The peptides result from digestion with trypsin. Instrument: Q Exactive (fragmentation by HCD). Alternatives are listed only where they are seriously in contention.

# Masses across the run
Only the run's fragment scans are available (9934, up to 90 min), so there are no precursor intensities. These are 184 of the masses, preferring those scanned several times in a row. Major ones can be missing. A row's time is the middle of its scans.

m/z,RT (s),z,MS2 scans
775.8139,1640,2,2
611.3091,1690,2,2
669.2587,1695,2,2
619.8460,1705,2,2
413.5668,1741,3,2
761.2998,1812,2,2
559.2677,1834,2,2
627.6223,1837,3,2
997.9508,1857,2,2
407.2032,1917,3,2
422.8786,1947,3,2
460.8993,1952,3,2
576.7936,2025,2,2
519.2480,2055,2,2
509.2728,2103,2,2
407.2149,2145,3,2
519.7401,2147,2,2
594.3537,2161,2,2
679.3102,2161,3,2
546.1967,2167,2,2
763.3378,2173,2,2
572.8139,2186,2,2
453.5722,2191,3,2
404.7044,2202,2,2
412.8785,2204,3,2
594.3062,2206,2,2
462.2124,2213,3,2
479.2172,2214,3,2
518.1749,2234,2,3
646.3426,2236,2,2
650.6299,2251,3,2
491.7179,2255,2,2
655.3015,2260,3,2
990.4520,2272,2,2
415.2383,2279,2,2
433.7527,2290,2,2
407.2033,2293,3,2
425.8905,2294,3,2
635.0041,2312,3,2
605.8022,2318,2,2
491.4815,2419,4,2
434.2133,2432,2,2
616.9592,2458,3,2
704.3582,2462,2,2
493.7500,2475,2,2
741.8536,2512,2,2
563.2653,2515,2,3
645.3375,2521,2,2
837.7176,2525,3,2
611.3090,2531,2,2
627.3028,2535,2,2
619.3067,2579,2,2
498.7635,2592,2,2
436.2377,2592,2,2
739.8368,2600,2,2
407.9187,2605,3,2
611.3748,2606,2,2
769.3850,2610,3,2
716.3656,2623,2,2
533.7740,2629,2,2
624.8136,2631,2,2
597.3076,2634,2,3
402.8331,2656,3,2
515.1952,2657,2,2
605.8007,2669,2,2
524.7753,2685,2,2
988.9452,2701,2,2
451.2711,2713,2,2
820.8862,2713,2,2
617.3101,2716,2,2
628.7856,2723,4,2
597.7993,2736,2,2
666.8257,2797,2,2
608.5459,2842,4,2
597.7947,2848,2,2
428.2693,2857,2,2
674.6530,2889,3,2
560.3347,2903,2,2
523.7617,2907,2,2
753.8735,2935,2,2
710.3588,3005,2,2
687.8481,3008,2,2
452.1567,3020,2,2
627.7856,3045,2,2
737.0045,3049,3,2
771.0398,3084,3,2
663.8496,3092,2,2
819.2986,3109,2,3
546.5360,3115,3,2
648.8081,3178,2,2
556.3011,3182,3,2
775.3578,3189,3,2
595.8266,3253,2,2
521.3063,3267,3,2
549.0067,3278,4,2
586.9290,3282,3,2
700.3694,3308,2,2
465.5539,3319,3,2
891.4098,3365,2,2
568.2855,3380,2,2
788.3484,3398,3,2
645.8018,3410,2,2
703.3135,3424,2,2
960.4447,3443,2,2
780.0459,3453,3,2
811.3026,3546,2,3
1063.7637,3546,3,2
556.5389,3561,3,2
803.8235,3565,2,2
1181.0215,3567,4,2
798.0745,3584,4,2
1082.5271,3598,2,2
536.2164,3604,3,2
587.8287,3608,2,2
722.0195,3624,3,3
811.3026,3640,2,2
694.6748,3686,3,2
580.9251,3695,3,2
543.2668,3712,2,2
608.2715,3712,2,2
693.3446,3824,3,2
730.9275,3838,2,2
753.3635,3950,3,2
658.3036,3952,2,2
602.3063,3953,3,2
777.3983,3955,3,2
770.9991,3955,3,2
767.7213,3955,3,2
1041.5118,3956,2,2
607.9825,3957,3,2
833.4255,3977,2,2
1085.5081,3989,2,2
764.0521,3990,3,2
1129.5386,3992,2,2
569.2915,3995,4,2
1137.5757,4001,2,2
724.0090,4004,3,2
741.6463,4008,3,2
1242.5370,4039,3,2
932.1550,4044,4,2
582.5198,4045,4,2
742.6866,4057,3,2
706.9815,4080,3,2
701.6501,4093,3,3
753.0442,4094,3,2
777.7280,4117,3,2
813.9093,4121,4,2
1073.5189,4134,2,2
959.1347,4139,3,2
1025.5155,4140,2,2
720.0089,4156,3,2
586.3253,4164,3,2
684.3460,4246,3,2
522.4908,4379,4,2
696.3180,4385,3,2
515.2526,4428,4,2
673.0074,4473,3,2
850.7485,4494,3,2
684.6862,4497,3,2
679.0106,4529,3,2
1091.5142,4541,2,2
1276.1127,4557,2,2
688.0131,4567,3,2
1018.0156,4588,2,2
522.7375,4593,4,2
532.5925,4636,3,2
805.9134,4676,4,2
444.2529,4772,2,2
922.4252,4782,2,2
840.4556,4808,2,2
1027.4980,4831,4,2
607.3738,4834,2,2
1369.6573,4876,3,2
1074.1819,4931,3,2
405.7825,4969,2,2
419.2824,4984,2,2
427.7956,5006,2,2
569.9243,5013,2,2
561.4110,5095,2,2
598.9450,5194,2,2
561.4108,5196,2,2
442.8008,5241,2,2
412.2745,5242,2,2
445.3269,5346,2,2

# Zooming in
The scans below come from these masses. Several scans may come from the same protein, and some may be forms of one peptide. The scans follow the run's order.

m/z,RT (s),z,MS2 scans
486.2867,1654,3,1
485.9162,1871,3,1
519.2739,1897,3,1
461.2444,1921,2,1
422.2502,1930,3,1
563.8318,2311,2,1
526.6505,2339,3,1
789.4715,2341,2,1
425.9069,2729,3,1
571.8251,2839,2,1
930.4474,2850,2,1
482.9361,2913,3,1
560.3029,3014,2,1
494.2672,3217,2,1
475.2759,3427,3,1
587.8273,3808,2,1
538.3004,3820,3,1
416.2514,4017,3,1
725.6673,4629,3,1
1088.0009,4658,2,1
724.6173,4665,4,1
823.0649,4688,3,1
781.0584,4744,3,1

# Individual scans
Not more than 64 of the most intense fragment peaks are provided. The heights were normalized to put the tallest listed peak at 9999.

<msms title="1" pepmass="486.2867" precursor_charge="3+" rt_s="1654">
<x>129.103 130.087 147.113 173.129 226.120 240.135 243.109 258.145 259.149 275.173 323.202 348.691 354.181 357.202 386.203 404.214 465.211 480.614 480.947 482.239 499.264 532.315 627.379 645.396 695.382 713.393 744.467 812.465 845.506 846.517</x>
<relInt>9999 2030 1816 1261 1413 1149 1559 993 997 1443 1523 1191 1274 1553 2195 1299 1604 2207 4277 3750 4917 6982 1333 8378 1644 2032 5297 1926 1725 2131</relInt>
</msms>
Proposed peptide: KNQQLTVIKEQK
Confidence: 99%
Identified fragments: 147.113 y1, 275.173 y2, 404.214 y3, 532.315 y4, 645.396 y5, 323.202 y5^2, 744.467 y6, 845.506 y7, 499.264 b4, 713.393 b6, 357.202 b6^2, 812.465 b7, 129.103 y1-18, 130.087 y1-17, 258.145 y2-17, 386.203 y3-18, 627.379 y5-18, 226.120 b2-17, 354.181 b3-17, 482.239 b4-17, 695.382 b6-18, 348.691 b6-17^2, 480.614 parent-17^3, 243.109 internal NQ

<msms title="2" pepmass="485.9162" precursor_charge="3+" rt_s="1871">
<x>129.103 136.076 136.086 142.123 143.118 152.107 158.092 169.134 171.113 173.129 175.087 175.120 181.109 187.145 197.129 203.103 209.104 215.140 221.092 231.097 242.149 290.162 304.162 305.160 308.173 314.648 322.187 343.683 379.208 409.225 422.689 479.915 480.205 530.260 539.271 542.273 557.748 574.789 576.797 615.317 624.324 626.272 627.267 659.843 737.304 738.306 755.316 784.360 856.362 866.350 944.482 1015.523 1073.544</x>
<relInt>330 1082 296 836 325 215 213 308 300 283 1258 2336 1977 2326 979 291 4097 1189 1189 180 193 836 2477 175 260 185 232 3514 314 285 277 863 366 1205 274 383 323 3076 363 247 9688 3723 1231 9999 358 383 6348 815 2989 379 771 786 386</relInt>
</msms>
Proposed peptide: HAVAYLDRPEER
Confidence: 99%
Identified fragments: 175.120 y1, 304.162 y2, 530.260 y4, 343.683 y5^2, 539.271 y8^2, 574.789 y9^2, 624.324 y10^2, 659.843 y11^2, 209.104 b2, 308.173 b3, 379.208 b4, 542.273 b5, 576.797 b10^2, 158.092 y1-17, 784.360 y6-17, 615.317 y10-18^2, 290.162 b3-18, 181.109 a2, 479.915 parent-18^3, 143.118 internal AV-28, 171.113 internal AV, 242.149 internal AVA, 136.076 imm. Y

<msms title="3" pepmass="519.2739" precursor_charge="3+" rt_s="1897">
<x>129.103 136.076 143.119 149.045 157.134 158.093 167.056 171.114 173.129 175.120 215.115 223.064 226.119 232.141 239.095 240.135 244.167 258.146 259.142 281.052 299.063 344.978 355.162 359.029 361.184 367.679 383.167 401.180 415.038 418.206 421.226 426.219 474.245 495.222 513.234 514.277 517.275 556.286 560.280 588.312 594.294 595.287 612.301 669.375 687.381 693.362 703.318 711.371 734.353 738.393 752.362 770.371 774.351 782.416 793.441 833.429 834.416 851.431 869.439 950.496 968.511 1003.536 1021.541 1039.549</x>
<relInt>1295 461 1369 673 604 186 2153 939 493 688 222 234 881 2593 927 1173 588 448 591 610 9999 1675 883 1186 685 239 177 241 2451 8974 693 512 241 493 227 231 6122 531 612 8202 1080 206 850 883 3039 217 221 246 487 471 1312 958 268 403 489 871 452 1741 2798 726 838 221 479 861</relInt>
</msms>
Proposed peptide: EKPQEGTVVAVGEGR
Confidence: 99%
Identified fragments: 175.120 y1, 232.141 y2, 361.184 y3, 418.206 y4, 517.275 y5, 259.142 y5^2, 588.312 y6, 687.381 y7, 258.146 b2, 612.301 b5, 770.371 b7, 869.439 b8, 968.511 b9, 1039.549 b10, 158.093 y1-17, 215.115 y2-17, 401.180 y4-17, 669.375 y7-18, 240.135 b2-18, 594.294 b5-18, 752.362 b7-18, 851.431 b8-18, 426.219 b8-18^2, 950.496 b9-18, 1021.541 b10-18, 143.119 internal VA-28, 171.114 internal VA, 226.119 internal PQ, 355.162 internal PQE, 513.234 internal PQEGT

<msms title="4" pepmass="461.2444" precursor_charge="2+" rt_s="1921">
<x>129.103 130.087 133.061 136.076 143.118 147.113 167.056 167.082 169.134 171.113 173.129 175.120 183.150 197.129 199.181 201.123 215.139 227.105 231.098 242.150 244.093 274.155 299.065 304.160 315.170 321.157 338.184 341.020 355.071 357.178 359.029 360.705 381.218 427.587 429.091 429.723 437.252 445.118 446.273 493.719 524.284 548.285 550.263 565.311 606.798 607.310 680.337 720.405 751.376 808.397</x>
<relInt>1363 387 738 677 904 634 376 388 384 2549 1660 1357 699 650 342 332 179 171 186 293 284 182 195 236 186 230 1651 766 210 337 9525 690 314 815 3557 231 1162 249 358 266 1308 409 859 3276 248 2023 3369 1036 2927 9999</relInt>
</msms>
Proposed peptide: LGADQVYR
Confidence: 99%
Identified fragments: 175.120 y1, 338.184 y2, 437.252 y3, 565.311 y4, 680.337 y5, 751.376 y6, 808.397 y7, 171.113 b2, 242.150 b3, 357.178 b4, 321.157 y2-17, 548.285 y4-17, 143.118 a2, 244.093 internal DQ, 136.076 imm. Y

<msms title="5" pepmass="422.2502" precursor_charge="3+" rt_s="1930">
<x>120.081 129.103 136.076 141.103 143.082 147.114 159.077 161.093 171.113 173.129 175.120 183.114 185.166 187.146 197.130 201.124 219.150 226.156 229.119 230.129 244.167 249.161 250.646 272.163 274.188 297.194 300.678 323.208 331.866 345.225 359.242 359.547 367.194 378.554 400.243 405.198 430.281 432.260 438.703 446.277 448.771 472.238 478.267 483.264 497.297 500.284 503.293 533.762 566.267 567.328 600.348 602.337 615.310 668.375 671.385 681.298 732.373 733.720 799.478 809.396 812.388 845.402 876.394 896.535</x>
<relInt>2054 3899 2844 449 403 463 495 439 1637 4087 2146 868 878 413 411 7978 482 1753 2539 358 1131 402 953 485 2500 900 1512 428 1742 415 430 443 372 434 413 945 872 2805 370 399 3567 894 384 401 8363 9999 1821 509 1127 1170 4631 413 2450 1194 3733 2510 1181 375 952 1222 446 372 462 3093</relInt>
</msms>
Proposed peptide: LGTPPKAPASGLR
Confidence: 99%
Identified fragments: 175.120 y1, 345.225 y3, 432.260 y4, 503.293 y5, 600.348 y6, 300.678 y6^2, 671.385 y7, 799.478 y8, 400.243 y8^2, 896.535 y9, 448.771 y9^2, 497.297 y10^2, 331.866 y10^3, 171.113 b2, 272.163 b3, 567.328 y12-18^2, 244.167 a3, 297.194 internal PKA, 323.208 internal PPK

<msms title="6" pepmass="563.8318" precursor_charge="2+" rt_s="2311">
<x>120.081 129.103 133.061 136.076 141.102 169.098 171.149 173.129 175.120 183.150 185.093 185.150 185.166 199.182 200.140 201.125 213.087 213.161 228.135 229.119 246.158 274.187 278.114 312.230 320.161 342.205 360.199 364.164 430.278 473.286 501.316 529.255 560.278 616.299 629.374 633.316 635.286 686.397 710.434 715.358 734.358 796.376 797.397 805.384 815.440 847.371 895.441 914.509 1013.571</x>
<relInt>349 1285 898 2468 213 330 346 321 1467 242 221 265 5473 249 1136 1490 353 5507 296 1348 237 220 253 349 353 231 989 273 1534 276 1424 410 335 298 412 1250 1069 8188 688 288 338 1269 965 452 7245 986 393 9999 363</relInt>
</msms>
Proposed peptide: LVVEGQAGVVR
Confidence: 99%
Identified fragments: 175.120 y1, 274.187 y2, 430.278 y4, 501.316 y5, 629.374 y6, 686.397 y7, 815.440 y8, 914.509 y9, 1013.571 y10, 213.161 b2, 312.230 b3, 185.166 a2, 201.125 internal VE-28, 228.135 internal AGV, 229.119 internal VE

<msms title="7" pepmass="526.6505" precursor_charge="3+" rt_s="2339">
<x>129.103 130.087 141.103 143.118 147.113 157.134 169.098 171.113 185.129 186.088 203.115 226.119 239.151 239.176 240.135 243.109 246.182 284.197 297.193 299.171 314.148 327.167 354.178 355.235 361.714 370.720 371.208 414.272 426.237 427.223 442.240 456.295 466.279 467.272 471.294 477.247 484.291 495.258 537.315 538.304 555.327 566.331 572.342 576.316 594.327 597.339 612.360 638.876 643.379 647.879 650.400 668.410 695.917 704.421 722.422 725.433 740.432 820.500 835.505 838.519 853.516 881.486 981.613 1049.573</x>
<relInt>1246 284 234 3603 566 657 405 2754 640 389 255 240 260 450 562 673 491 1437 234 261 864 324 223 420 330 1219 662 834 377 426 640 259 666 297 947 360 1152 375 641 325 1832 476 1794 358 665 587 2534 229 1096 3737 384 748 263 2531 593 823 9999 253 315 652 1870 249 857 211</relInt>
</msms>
Proposed peptide: AVIAGGQKLPATGPAVK
Confidence: 99%
Identified fragments: 147.113 y1, 246.182 y2, 414.272 y4, 471.294 y5, 572.342 y6, 643.379 y7, 740.432 y8, 370.720 y8^2, 853.516 y9, 981.613 y10, 612.360 y13^2, 647.879 y14^2, 704.421 y15^2, 171.113 b2, 284.197 b3, 355.235 b4, 597.339 b7, 725.433 b8, 838.519 b9, 129.103 y1-18, 130.087 y1-17, 722.422 y8-18, 361.714 y8-18^2, 835.505 y9-18, 638.876 y14-18^2, 820.500 b9-18, 143.118 a2, 141.103 internal PA-28, 157.134 internal IA-28, 169.098 internal PA, 185.129 internal IA, 186.088 internal GQ, 226.119 internal GPA, 243.109 internal GGQ, 299.171 internal IAGG, 314.148 internal AGGQ, 327.167 internal PATG, 495.258 internal PATGPA

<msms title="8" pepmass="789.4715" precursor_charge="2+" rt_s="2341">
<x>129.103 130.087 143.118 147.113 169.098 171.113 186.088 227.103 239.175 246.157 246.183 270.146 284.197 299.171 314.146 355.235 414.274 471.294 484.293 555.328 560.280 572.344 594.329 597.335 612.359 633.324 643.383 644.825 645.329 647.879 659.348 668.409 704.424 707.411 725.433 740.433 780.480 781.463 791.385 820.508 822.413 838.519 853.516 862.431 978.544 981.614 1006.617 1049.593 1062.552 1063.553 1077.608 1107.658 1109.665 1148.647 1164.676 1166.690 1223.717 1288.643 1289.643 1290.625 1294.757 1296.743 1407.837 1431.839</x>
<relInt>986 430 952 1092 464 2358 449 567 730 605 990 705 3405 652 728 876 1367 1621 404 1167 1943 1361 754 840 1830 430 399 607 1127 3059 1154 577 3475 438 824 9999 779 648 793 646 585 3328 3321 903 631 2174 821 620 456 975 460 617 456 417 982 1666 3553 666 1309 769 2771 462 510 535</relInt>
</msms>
The same neutral mass as scan 7, in a different charge state and at about the same time. Recurring here: that scan's y6, y7, y8, y9, y10, y13^2, y14^2 and y15^2.
Proposed peptide: AVIAGGQKLPATGPAVK
Confidence: 99%
Identified fragments: 147.113 y1, 246.183 y2, 414.274 y4, 471.294 y5, 572.344 y6, 643.383 y7, 740.433 y8, 853.516 y9, 981.614 y10, 1109.665 y11, 1166.690 y12, 1223.717 y13, 612.359 y13^2, 1294.757 y14, 647.879 y14^2, 1407.837 y15, 704.424 y15^2, 171.113 b2, 284.197 b3, 355.235 b4, 597.335 b7, 725.433 b8, 838.519 b9, 1006.617 b11, 1107.658 b12, 1164.676 b13, 1431.839 b16, 129.103 y1-18, 130.087 y1-17, 820.508 b9-18, 143.118 a2, 169.098 internal PA, 186.088 internal GQ, 270.146 internal PAT, 299.171 internal IAGG, 314.146 internal AGGQ

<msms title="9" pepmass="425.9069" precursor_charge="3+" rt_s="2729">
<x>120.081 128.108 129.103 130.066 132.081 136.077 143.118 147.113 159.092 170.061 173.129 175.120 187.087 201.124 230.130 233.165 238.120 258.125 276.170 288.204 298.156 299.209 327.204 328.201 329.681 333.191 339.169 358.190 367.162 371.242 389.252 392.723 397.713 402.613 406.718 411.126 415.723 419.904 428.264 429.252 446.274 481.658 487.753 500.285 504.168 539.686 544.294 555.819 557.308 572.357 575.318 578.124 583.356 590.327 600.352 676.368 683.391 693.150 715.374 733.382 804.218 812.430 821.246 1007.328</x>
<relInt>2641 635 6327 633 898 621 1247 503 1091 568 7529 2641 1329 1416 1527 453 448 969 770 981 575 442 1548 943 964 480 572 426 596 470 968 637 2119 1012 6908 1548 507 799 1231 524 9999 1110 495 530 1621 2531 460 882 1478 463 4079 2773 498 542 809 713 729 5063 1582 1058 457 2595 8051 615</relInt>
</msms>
Proposed peptide: FKGLPGTEGTLR
Confidence: 99%
Identified fragments: 175.120 y1, 288.204 y2, 389.252 y3, 575.318 y5, 676.368 y6, 733.382 y7, 276.170 b2, 333.191 b3, 446.274 b4, 600.352 b6, 415.723 b8^2, 371.242 y3-18, 557.308 y5-18, 329.681 y6-18^2, 715.374 y7-18, 358.190 y7-18^2, 555.819 y11-18^2, 428.264 b4-18, 429.252 b4-17, 683.391 b7-18, 812.430 b8-18, 406.718 b8-18^2, 572.357 a6, 419.904 parent-18^3, 299.209 internal KGL, 120.081 imm. F

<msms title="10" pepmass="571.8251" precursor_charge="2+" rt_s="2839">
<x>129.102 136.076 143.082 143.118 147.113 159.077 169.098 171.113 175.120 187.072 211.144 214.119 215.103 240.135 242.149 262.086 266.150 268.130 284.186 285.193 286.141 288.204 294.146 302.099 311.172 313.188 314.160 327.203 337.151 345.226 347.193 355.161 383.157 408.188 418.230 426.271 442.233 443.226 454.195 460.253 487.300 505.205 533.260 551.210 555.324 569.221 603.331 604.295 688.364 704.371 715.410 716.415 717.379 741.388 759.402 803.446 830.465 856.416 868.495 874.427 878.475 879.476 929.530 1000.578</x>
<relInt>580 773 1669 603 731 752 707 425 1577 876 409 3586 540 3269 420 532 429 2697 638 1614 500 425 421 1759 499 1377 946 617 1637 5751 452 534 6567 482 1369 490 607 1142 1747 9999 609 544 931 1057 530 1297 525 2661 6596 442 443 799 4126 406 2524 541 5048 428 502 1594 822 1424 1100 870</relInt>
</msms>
Proposed peptide: AAAVLLADAAEK
Confidence: 99%
Identified fragments: 147.113 y1, 347.193 y3, 418.230 y4, 533.260 y5, 604.295 y6, 717.379 y7, 830.465 y8, 929.530 y9, 1000.578 y10, 143.082 b2, 214.119 b3, 313.188 b4, 426.271 b5, 129.102 y1-18, 285.193 a4, 242.149 internal AAV

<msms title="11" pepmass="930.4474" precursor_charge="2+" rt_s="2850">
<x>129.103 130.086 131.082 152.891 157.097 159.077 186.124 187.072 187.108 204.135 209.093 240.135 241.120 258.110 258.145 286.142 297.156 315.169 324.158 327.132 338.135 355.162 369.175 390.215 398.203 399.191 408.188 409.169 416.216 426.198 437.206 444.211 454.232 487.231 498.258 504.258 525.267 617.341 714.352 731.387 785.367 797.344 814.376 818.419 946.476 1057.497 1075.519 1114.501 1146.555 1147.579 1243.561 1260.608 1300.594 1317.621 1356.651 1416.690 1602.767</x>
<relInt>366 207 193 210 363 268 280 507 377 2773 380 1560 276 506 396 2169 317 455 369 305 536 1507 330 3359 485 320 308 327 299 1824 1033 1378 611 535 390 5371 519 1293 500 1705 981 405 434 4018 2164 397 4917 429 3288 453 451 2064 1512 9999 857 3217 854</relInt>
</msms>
Proposed peptide: ASVGEVGNAEQSNINWGK
Confidence: 99%
Identified fragments: 204.135 y2, 390.215 y3, 504.258 y4, 617.341 y5, 731.387 y6, 818.419 y7, 946.476 y8, 1075.519 y9, 1146.555 y10, 1260.608 y11, 1317.621 y12, 1416.690 y13, 1602.767 y15, 159.077 b2, 258.145 b3, 315.169 b4, 444.211 b5, 714.352 b8, 1243.561 b13, 1356.651 b14, 129.103 y1-18, 130.086 y1-17, 186.124 y2-18, 187.108 y2-17, 487.231 y4-17, 1300.594 y12-17, 240.135 b3-18, 297.156 b4-18, 426.198 b5-18, 525.267 b6-18, 131.082 a2, 416.216 a5, 157.097 internal VG, 187.072 internal GE, 258.110 internal EQ, 286.142 internal VGE

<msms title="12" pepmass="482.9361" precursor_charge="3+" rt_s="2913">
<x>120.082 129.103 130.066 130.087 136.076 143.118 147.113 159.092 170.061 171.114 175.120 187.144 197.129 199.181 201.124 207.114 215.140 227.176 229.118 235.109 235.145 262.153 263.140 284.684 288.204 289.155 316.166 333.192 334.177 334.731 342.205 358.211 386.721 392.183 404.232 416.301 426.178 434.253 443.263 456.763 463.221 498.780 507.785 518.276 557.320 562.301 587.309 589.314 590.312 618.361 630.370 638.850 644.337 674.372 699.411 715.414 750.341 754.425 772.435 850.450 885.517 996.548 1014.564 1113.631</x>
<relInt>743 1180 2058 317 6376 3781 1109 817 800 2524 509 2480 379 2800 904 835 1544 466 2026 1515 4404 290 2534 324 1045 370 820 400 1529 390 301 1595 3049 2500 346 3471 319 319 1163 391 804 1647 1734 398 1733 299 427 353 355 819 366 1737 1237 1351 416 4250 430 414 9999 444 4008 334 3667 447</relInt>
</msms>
Proposed peptide: VAYVEIGPSDIRK
Confidence: 99%
Identified fragments: 147.113 y1, 416.301 y3, 618.361 y5, 715.414 y6, 358.211 y6^2, 772.435 y7, 386.721 y7^2, 885.517 y8, 443.263 y8^2, 1014.564 y9, 507.785 y9^2, 1113.631 y10, 557.320 y10^2, 638.850 y11^2, 674.372 y12^2, 171.114 b2, 334.177 b3, 129.103 y1-18, 130.087 y1-17, 754.425 y7-18, 996.548 y9-18, 498.780 y9-18^2, 316.166 b3-18, 143.118 a2, 201.124 internal VE-28, 207.114 internal AY-28, 229.118 internal VE, 235.109 internal AY, 235.145 internal YV-28, 263.140 internal YV, 342.205 internal VEI, 392.183 internal YVE, 463.221 internal AYVE, 136.076 imm. Y

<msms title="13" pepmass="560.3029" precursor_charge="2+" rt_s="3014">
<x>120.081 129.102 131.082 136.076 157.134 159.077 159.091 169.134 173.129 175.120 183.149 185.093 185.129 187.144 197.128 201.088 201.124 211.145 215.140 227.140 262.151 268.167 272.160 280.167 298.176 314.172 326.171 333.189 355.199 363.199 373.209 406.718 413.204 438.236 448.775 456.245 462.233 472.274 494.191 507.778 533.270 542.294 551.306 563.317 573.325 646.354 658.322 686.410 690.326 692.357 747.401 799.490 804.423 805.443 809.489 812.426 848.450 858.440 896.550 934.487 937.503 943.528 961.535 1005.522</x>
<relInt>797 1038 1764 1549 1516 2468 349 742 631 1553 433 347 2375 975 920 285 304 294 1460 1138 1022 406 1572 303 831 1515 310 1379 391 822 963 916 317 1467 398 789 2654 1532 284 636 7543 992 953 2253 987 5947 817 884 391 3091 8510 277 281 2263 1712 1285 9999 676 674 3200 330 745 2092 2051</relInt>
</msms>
Proposed peptide: SALTTLAEASR
Confidence: 99%
Identified fragments: 175.120 y1, 262.151 y2, 333.189 y3, 462.233 y4, 533.270 y5, 646.354 y6, 747.401 y7, 848.450 y8, 961.535 y9, 159.077 b2, 272.160 b3, 373.209 b4, 943.528 y9-18, 355.199 b4-18, 456.245 b5-18, 131.082 a2, 157.134 internal AL-28, 185.129 internal AL, 187.144 internal LT-28, 197.128 internal LT-18, 201.088 internal AE, 215.140 internal LT, 314.172 internal LAE

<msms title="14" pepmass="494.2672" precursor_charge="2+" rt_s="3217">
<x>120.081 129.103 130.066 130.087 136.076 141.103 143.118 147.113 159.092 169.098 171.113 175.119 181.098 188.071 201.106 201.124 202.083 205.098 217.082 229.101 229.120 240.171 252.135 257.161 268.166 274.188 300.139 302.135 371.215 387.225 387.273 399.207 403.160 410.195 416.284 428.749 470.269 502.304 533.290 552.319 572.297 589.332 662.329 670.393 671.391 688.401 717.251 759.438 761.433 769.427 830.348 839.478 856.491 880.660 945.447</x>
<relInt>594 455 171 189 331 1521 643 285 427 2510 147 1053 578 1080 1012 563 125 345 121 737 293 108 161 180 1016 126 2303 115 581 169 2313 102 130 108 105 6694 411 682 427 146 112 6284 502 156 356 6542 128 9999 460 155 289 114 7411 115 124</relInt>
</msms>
Proposed peptide: MPAVSDLVR
Confidence: 99%
Identified fragments: 175.119 y1, 274.188 y2, 387.273 y3, 502.304 y4, 589.332 y5, 688.401 y6, 759.438 y7, 856.491 y8, 428.749 y8^2, 229.101 b2, 300.139 b3, 399.207 b4, 257.161 y2-17, 670.393 y6-18, 371.215 y7-18^2, 201.106 a2, 141.103 internal PA-28, 143.118 internal AV-28, 169.098 internal PA, 171.113 internal AV, 201.124 internal DL-28, 229.120 internal DL, 268.166 internal PAV, 302.135 internal VSD

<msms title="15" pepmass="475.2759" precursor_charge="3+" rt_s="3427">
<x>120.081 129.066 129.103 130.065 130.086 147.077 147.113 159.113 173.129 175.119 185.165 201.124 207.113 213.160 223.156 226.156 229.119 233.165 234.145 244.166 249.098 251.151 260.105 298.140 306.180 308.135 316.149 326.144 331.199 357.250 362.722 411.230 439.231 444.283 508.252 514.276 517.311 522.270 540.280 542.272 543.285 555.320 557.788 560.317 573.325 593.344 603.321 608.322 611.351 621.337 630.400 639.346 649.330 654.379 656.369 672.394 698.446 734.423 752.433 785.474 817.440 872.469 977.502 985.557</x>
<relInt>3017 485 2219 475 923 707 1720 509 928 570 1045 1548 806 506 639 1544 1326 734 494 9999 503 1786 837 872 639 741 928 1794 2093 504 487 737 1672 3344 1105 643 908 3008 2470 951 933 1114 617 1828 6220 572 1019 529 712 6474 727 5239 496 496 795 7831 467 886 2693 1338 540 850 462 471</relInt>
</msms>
Proposed peptide: TSHITVIVESLPK
Confidence: 99%
Identified fragments: 147.113 y1, 244.166 y2, 357.250 y3, 444.283 y4, 573.325 y5, 672.394 y6, 785.474 y7, 326.144 b3, 439.231 b4, 540.280 b5, 639.346 b6, 752.433 b7, 129.103 y1-18, 130.086 y1-17, 226.156 y2-18, 555.320 y5-18, 654.379 y6-18, 308.135 b3-18, 522.270 b5-18, 621.337 b6-18, 734.423 b7-18, 611.351 a6, 173.129 internal TV-28, 185.165 internal VI-28, 201.124 internal TV, 213.160 internal VI, 223.156 internal HI-28, 229.119 internal VE, 251.151 internal HI, 298.140 internal VES-18, 316.149 internal VES

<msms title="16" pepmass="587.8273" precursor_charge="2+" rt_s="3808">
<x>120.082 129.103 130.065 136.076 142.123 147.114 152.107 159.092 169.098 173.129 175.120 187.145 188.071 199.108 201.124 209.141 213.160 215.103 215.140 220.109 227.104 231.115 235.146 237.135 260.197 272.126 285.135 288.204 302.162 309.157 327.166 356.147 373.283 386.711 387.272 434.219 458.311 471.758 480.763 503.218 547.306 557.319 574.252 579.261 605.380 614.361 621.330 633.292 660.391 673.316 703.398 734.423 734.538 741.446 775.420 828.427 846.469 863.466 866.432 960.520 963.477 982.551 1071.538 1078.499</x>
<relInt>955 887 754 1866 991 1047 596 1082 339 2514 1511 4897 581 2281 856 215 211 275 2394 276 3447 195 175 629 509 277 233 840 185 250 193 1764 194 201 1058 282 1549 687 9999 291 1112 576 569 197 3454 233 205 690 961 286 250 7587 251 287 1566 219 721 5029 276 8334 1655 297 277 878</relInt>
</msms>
Proposed peptide: LTPEEFAVLR
Confidence: 99%
Identified fragments: 175.120 y1, 288.204 y2, 387.272 y3, 458.311 y4, 605.380 y5, 734.423 y6, 863.466 y7, 960.520 y8, 480.763 y8^2, 215.140 b2, 471.758 y8-18^2, 187.145 a2, 199.108 internal TP, 213.160 internal VL, 227.104 internal PE, 356.147 internal PEE, 503.218 internal PEEF, 574.252 internal PEEFA, 120.082 imm. F

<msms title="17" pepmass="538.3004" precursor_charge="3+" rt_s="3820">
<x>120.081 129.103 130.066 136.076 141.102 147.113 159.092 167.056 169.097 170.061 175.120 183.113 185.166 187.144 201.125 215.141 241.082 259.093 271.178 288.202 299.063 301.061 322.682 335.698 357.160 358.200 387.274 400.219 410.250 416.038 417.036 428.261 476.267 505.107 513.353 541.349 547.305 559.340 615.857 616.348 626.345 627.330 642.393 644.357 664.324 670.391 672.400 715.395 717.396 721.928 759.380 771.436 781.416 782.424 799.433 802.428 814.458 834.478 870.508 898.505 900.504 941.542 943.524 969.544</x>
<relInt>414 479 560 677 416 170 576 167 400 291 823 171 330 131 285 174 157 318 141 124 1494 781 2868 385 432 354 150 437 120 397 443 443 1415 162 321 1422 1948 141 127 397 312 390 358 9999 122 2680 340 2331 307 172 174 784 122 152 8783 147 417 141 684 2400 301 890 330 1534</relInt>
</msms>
Proposed peptide: RGLTLEEVAPAGMLR
Confidence: 99%
Identified fragments: 175.120 y1, 288.202 y2, 476.267 y4, 547.305 y5, 644.357 y6, 322.682 y6^2, 715.395 y7, 358.200 y7^2, 814.458 y8, 428.261 b4, 541.349 b5, 271.178 b5^2, 670.391 b6, 335.698 b6^2, 799.433 b7, 400.219 b7^2, 898.505 b8, 969.544 b9, 627.330 y6-17, 410.250 b4-18, 781.416 b7-18, 513.353 a5, 642.393 a6, 771.436 a7, 870.508 a8, 941.542 a9, 141.102 internal AP-28, 169.097 internal AP, 187.144 internal LT-28, 215.141 internal LT, 241.082 internal EE-18, 259.093 internal EE, 357.160 internal PAGM

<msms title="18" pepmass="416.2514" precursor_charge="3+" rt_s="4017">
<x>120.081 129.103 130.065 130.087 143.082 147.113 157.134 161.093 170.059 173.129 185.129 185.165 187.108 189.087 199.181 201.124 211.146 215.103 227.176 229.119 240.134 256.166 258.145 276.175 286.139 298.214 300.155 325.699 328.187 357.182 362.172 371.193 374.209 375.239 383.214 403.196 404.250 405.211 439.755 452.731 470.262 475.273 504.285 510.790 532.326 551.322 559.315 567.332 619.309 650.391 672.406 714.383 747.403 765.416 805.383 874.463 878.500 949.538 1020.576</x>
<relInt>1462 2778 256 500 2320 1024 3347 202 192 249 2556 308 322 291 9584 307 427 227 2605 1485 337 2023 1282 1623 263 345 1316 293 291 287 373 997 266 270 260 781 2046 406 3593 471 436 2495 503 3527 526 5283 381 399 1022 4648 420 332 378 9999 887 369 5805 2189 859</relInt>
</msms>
Proposed peptide: LLAALDVFKEK
Confidence: 99%
Identified fragments: 147.113 y1, 404.250 y3, 551.322 y4, 650.391 y5, 325.699 y5^2, 765.416 y6, 383.214 y6^2, 878.500 y7, 439.755 y7^2, 949.538 y8, 475.273 y8^2, 1020.576 y9, 510.790 y9^2, 567.332 y10^2, 227.176 b2, 298.214 b3, 129.103 y1-18, 130.087 y1-17, 258.145 y2-18, 747.403 y6-18, 374.209 y6-18^2, 199.181 a2, 143.082 internal AA, 157.134 internal LA-28, 185.129 internal LA, 187.108 internal DV-28, 201.124 internal LD-28, 215.103 internal DV, 229.119 internal LD, 256.166 internal LAA, 300.155 internal ALD, 328.187 internal LDV, 362.172 internal DVF, 371.193 internal AALD, 375.239 internal VFK, 405.211 internal FKE, 504.285 internal VFKE, 120.081 imm. F

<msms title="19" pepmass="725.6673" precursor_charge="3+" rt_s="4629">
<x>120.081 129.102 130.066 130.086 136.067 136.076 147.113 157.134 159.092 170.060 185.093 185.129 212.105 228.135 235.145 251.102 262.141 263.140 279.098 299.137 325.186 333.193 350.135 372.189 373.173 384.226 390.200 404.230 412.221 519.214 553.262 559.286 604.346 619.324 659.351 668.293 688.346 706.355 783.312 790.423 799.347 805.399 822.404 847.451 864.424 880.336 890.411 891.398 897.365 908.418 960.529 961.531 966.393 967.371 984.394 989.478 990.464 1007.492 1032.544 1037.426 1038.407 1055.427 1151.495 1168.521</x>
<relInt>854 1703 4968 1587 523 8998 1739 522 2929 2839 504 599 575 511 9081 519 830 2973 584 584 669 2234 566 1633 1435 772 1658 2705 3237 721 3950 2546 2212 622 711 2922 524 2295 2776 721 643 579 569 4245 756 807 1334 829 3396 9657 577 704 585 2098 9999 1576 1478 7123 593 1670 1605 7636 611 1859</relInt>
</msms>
Proposed peptide: SPNIFFSDVLASNDDYQDK
Confidence: 99%
Identified fragments: 147.113 y1, 262.141 y2, 390.200 y3, 553.262 y4, 668.293 y5, 783.312 y6, 897.365 y7, 984.394 y8, 1055.427 y9, 1168.521 y10, 185.093 b2, 299.137 b3, 412.221 b4, 559.286 b5, 706.355 b6, 908.418 b8, 1007.492 b9, 129.102 y1-18, 130.086 y1-17, 372.189 y3-18, 373.173 y3-17, 880.336 y7-17, 966.393 y8-18, 967.371 y8-17, 1037.426 y9-18, 1038.407 y9-17, 519.214 y9-18^2, 1151.495 y10-17, 688.346 b6-18, 890.411 b8-18, 891.398 b8-17, 989.478 b9-18, 990.464 b9-17, 384.226 a4, 157.134 internal LA-28, 185.129 internal LA, 212.105 internal PN, 228.135 internal NI, 251.102 internal DY-28, 279.098 internal DY, 325.186 internal PNI, 350.135 internal FSD, 619.324 internal PNIFF, 120.081 imm. F, 136.076 imm. Y

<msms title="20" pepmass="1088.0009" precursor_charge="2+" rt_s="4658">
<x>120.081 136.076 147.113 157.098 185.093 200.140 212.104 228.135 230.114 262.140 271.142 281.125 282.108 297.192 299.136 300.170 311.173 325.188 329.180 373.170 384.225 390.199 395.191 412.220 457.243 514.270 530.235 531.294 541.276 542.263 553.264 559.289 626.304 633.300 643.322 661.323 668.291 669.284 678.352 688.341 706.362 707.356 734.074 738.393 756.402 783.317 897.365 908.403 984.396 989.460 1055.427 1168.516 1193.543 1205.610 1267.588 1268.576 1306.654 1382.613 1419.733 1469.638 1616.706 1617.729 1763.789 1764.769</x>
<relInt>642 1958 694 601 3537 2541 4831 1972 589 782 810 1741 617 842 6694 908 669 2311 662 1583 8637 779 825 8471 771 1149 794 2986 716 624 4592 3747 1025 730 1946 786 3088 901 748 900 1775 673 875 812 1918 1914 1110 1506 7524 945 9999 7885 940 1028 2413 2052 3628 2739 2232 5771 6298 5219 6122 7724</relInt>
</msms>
Same neutral mass as scan 19, in a different charge state and at about the same time. Shared peaks include that scan's y3, y4, y5, y6, y7, y8, y9 and y10.
Proposed peptide: SPNIFFSDVLASNDDYQDK
Confidence: 99%
Identified fragments: 147.113 y1, 262.140 y2, 390.199 y3, 553.264 y4, 668.291 y5, 783.317 y6, 897.365 y7, 984.396 y8, 1055.427 y9, 1168.516 y10, 1267.588 y11, 1382.613 y12, 1469.638 y13, 1616.706 y14, 1763.789 y15, 185.093 b2, 299.136 b3, 412.220 b4, 559.289 b5, 706.362 b6, 373.170 y3-17, 281.125 b3-18, 282.108 b3-17, 395.191 b4-17, 541.276 b5-18, 542.263 b5-17, 688.341 b6-18, 157.098 a2, 271.142 a3, 384.225 a4, 531.294 a5, 200.140 internal NI-28, 212.104 internal PN, 228.135 internal NI, 325.188 internal PNI, 120.081 imm. F, 136.076 imm. Y

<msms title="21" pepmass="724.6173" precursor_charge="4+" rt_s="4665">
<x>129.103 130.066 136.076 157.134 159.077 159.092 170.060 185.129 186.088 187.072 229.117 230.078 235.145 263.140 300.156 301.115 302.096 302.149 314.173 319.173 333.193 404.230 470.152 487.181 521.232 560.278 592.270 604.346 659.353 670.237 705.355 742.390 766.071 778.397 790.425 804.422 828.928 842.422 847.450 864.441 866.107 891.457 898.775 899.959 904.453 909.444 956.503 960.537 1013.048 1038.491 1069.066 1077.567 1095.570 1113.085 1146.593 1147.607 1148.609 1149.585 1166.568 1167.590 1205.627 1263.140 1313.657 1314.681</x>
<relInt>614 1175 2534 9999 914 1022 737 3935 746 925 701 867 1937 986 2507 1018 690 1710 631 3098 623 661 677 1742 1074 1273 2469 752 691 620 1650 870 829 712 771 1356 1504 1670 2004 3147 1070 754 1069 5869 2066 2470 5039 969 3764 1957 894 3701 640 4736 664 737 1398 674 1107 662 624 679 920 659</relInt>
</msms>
Proposed peptide: ALDADNAAELIAATNKFKEGFIASDGSR
Confidence: 99%
Identified fragments: 319.173 y3, 521.232 y5, 592.270 y6, 705.355 y7, 909.444 y9, 1038.491 y10, 1313.657 y12, 778.397 y14^2, 828.928 y15^2, 864.441 y16^2, 899.959 y17^2, 956.503 y18^2, 1013.048 y19^2, 1077.567 y20^2, 1113.085 y21^2, 742.390 y21^3, 1148.609 y22^2, 766.071 y22^3, 1205.627 y23^2, 1263.140 y24^2, 842.422 y24^3, 866.107 y25^3, 904.453 y26^3, 185.129 b2, 300.156 b3, 302.149 y3-17, 157.134 a2, 159.077 internal AS, 186.088 internal NA, 187.072 internal DA, 229.117 internal LD, 230.078 internal DN, 301.115 internal ADN, 314.173 internal AEL

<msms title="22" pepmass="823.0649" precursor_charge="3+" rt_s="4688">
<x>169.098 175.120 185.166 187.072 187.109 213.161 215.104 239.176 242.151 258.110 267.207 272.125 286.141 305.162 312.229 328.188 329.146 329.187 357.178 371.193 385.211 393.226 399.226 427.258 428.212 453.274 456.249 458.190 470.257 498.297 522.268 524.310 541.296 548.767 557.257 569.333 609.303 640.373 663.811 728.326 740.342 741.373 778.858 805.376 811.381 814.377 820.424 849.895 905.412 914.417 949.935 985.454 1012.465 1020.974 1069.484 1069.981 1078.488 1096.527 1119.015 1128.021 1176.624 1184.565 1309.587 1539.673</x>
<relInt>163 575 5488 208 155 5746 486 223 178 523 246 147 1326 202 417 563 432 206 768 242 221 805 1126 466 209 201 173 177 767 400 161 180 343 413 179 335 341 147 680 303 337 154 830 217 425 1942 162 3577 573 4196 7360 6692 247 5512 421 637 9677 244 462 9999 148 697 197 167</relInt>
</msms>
Proposed peptide: VLVDAAAEAATETEREAMSEAFR
Confidence: 99%
Identified fragments: 175.120 y1, 393.226 y3, 522.268 y4, 609.303 y5, 740.342 y6, 811.381 y7, 1096.527 y9, 548.767 y9^2, 663.811 y11^2, 778.858 y13^2, 814.377 y14^2, 849.895 y15^2, 914.417 y16^2, 949.935 y17^2, 985.454 y18^2, 1020.974 y19^2, 1078.488 y20^2, 1128.021 y21^2, 1184.565 y22^2, 213.161 b2, 312.229 b3, 427.258 b4, 498.297 b5, 569.333 b6, 640.373 b7, 305.162 y2-17, 1309.587 y11-17, 1539.673 y13-17, 805.376 y14-18^2, 905.412 y16-18^2, 1012.465 y19-17^2, 1069.484 y20-18^2, 1069.981 y20-17^2, 1119.015 y21-18^2, 185.166 a2, 187.072 internal DA, 187.109 internal VD-28, 215.104 internal VD, 258.110 internal DAA, 272.125 internal AAE, 286.141 internal VDA, 328.188 internal LVD, 329.146 internal DAAA, 357.178 internal VDAA, 399.226 internal LVDA

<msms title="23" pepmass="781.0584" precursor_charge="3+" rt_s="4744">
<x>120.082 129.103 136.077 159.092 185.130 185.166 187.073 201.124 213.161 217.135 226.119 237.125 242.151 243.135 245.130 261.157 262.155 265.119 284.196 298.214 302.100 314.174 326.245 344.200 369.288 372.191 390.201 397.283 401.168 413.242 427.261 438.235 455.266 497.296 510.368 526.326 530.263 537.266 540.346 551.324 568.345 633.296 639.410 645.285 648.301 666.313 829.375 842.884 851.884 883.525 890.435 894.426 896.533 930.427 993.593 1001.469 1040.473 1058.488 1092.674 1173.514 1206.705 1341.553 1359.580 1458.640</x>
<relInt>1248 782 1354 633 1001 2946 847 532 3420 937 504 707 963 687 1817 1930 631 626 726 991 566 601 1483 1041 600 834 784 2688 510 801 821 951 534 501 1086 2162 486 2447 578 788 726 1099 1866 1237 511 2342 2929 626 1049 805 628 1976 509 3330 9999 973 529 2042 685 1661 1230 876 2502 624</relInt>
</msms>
Proposed peptide: VIIALEPFVGEDGATYEFENK
Confidence: 99%
Identified fragments: 261.157 y2, 390.201 y3, 537.266 y4, 666.313 y5, 829.375 y6, 930.427 y7, 1001.469 y8, 1058.488 y9, 1173.514 y10, 1359.580 y12, 1458.640 y13, 851.884 y15^2, 213.161 b2, 326.245 b3, 397.283 b4, 510.368 b5, 639.410 b6, 883.525 b8, 129.103 y1-18, 372.191 y3-18, 648.301 y5-18, 1040.473 y9-18, 1341.553 y12-18, 842.884 y15-18^2, 185.166 a2, 369.288 a4, 185.130 internal IA, 187.073 internal GE, 217.135 internal PF-28, 237.125 internal TY-28, 243.135 internal LE, 245.130 internal PF, 265.119 internal TY, 298.214 internal IIA, 302.100 internal GED, 314.174 internal ALE, 344.200 internal PFV, 401.168 internal VGED, 427.261 internal IALE, 530.263 internal PFVGE, 120.082 imm. F, 136.077 imm. Y

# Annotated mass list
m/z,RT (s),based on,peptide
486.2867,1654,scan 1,KNQQLTVIKEQK
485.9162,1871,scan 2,HAVAYLDRPEER
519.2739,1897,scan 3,EKPQEGTVVAVGEGR
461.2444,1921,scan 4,LGADQVYR
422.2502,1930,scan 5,LGTPPKAPASGLR
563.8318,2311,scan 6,LVVEGQAGVVR
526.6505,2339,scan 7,AVIAGGQKLPATGPAVK
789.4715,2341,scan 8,AVIAGGQKLPATGPAVK
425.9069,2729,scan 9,FKGLPGTEGTLR
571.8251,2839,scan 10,AAAVLLADAAEK
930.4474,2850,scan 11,ASVGEVGNAEQSNINWGK
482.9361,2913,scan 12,VAYVEIGPSDIRK
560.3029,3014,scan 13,SALTTLAEASR
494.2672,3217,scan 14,MPAVSDLVR
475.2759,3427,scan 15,TSHITVIVESLPK
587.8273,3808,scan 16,LTPEEFAVLR
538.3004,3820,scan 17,RGLTLEEVAPAGMLR
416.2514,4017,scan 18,LLAALDVFKEK
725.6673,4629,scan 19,SPNIFFSDVLASNDDYQDK
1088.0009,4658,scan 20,SPNIFFSDVLASNDDYQDK
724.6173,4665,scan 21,ALDADNAAELIAATNKFKEGFIASDGSR
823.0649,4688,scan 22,VLVDAAAEAATETEREAMSEAFR
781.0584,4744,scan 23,VIIALEPFVGEDGATYEFENK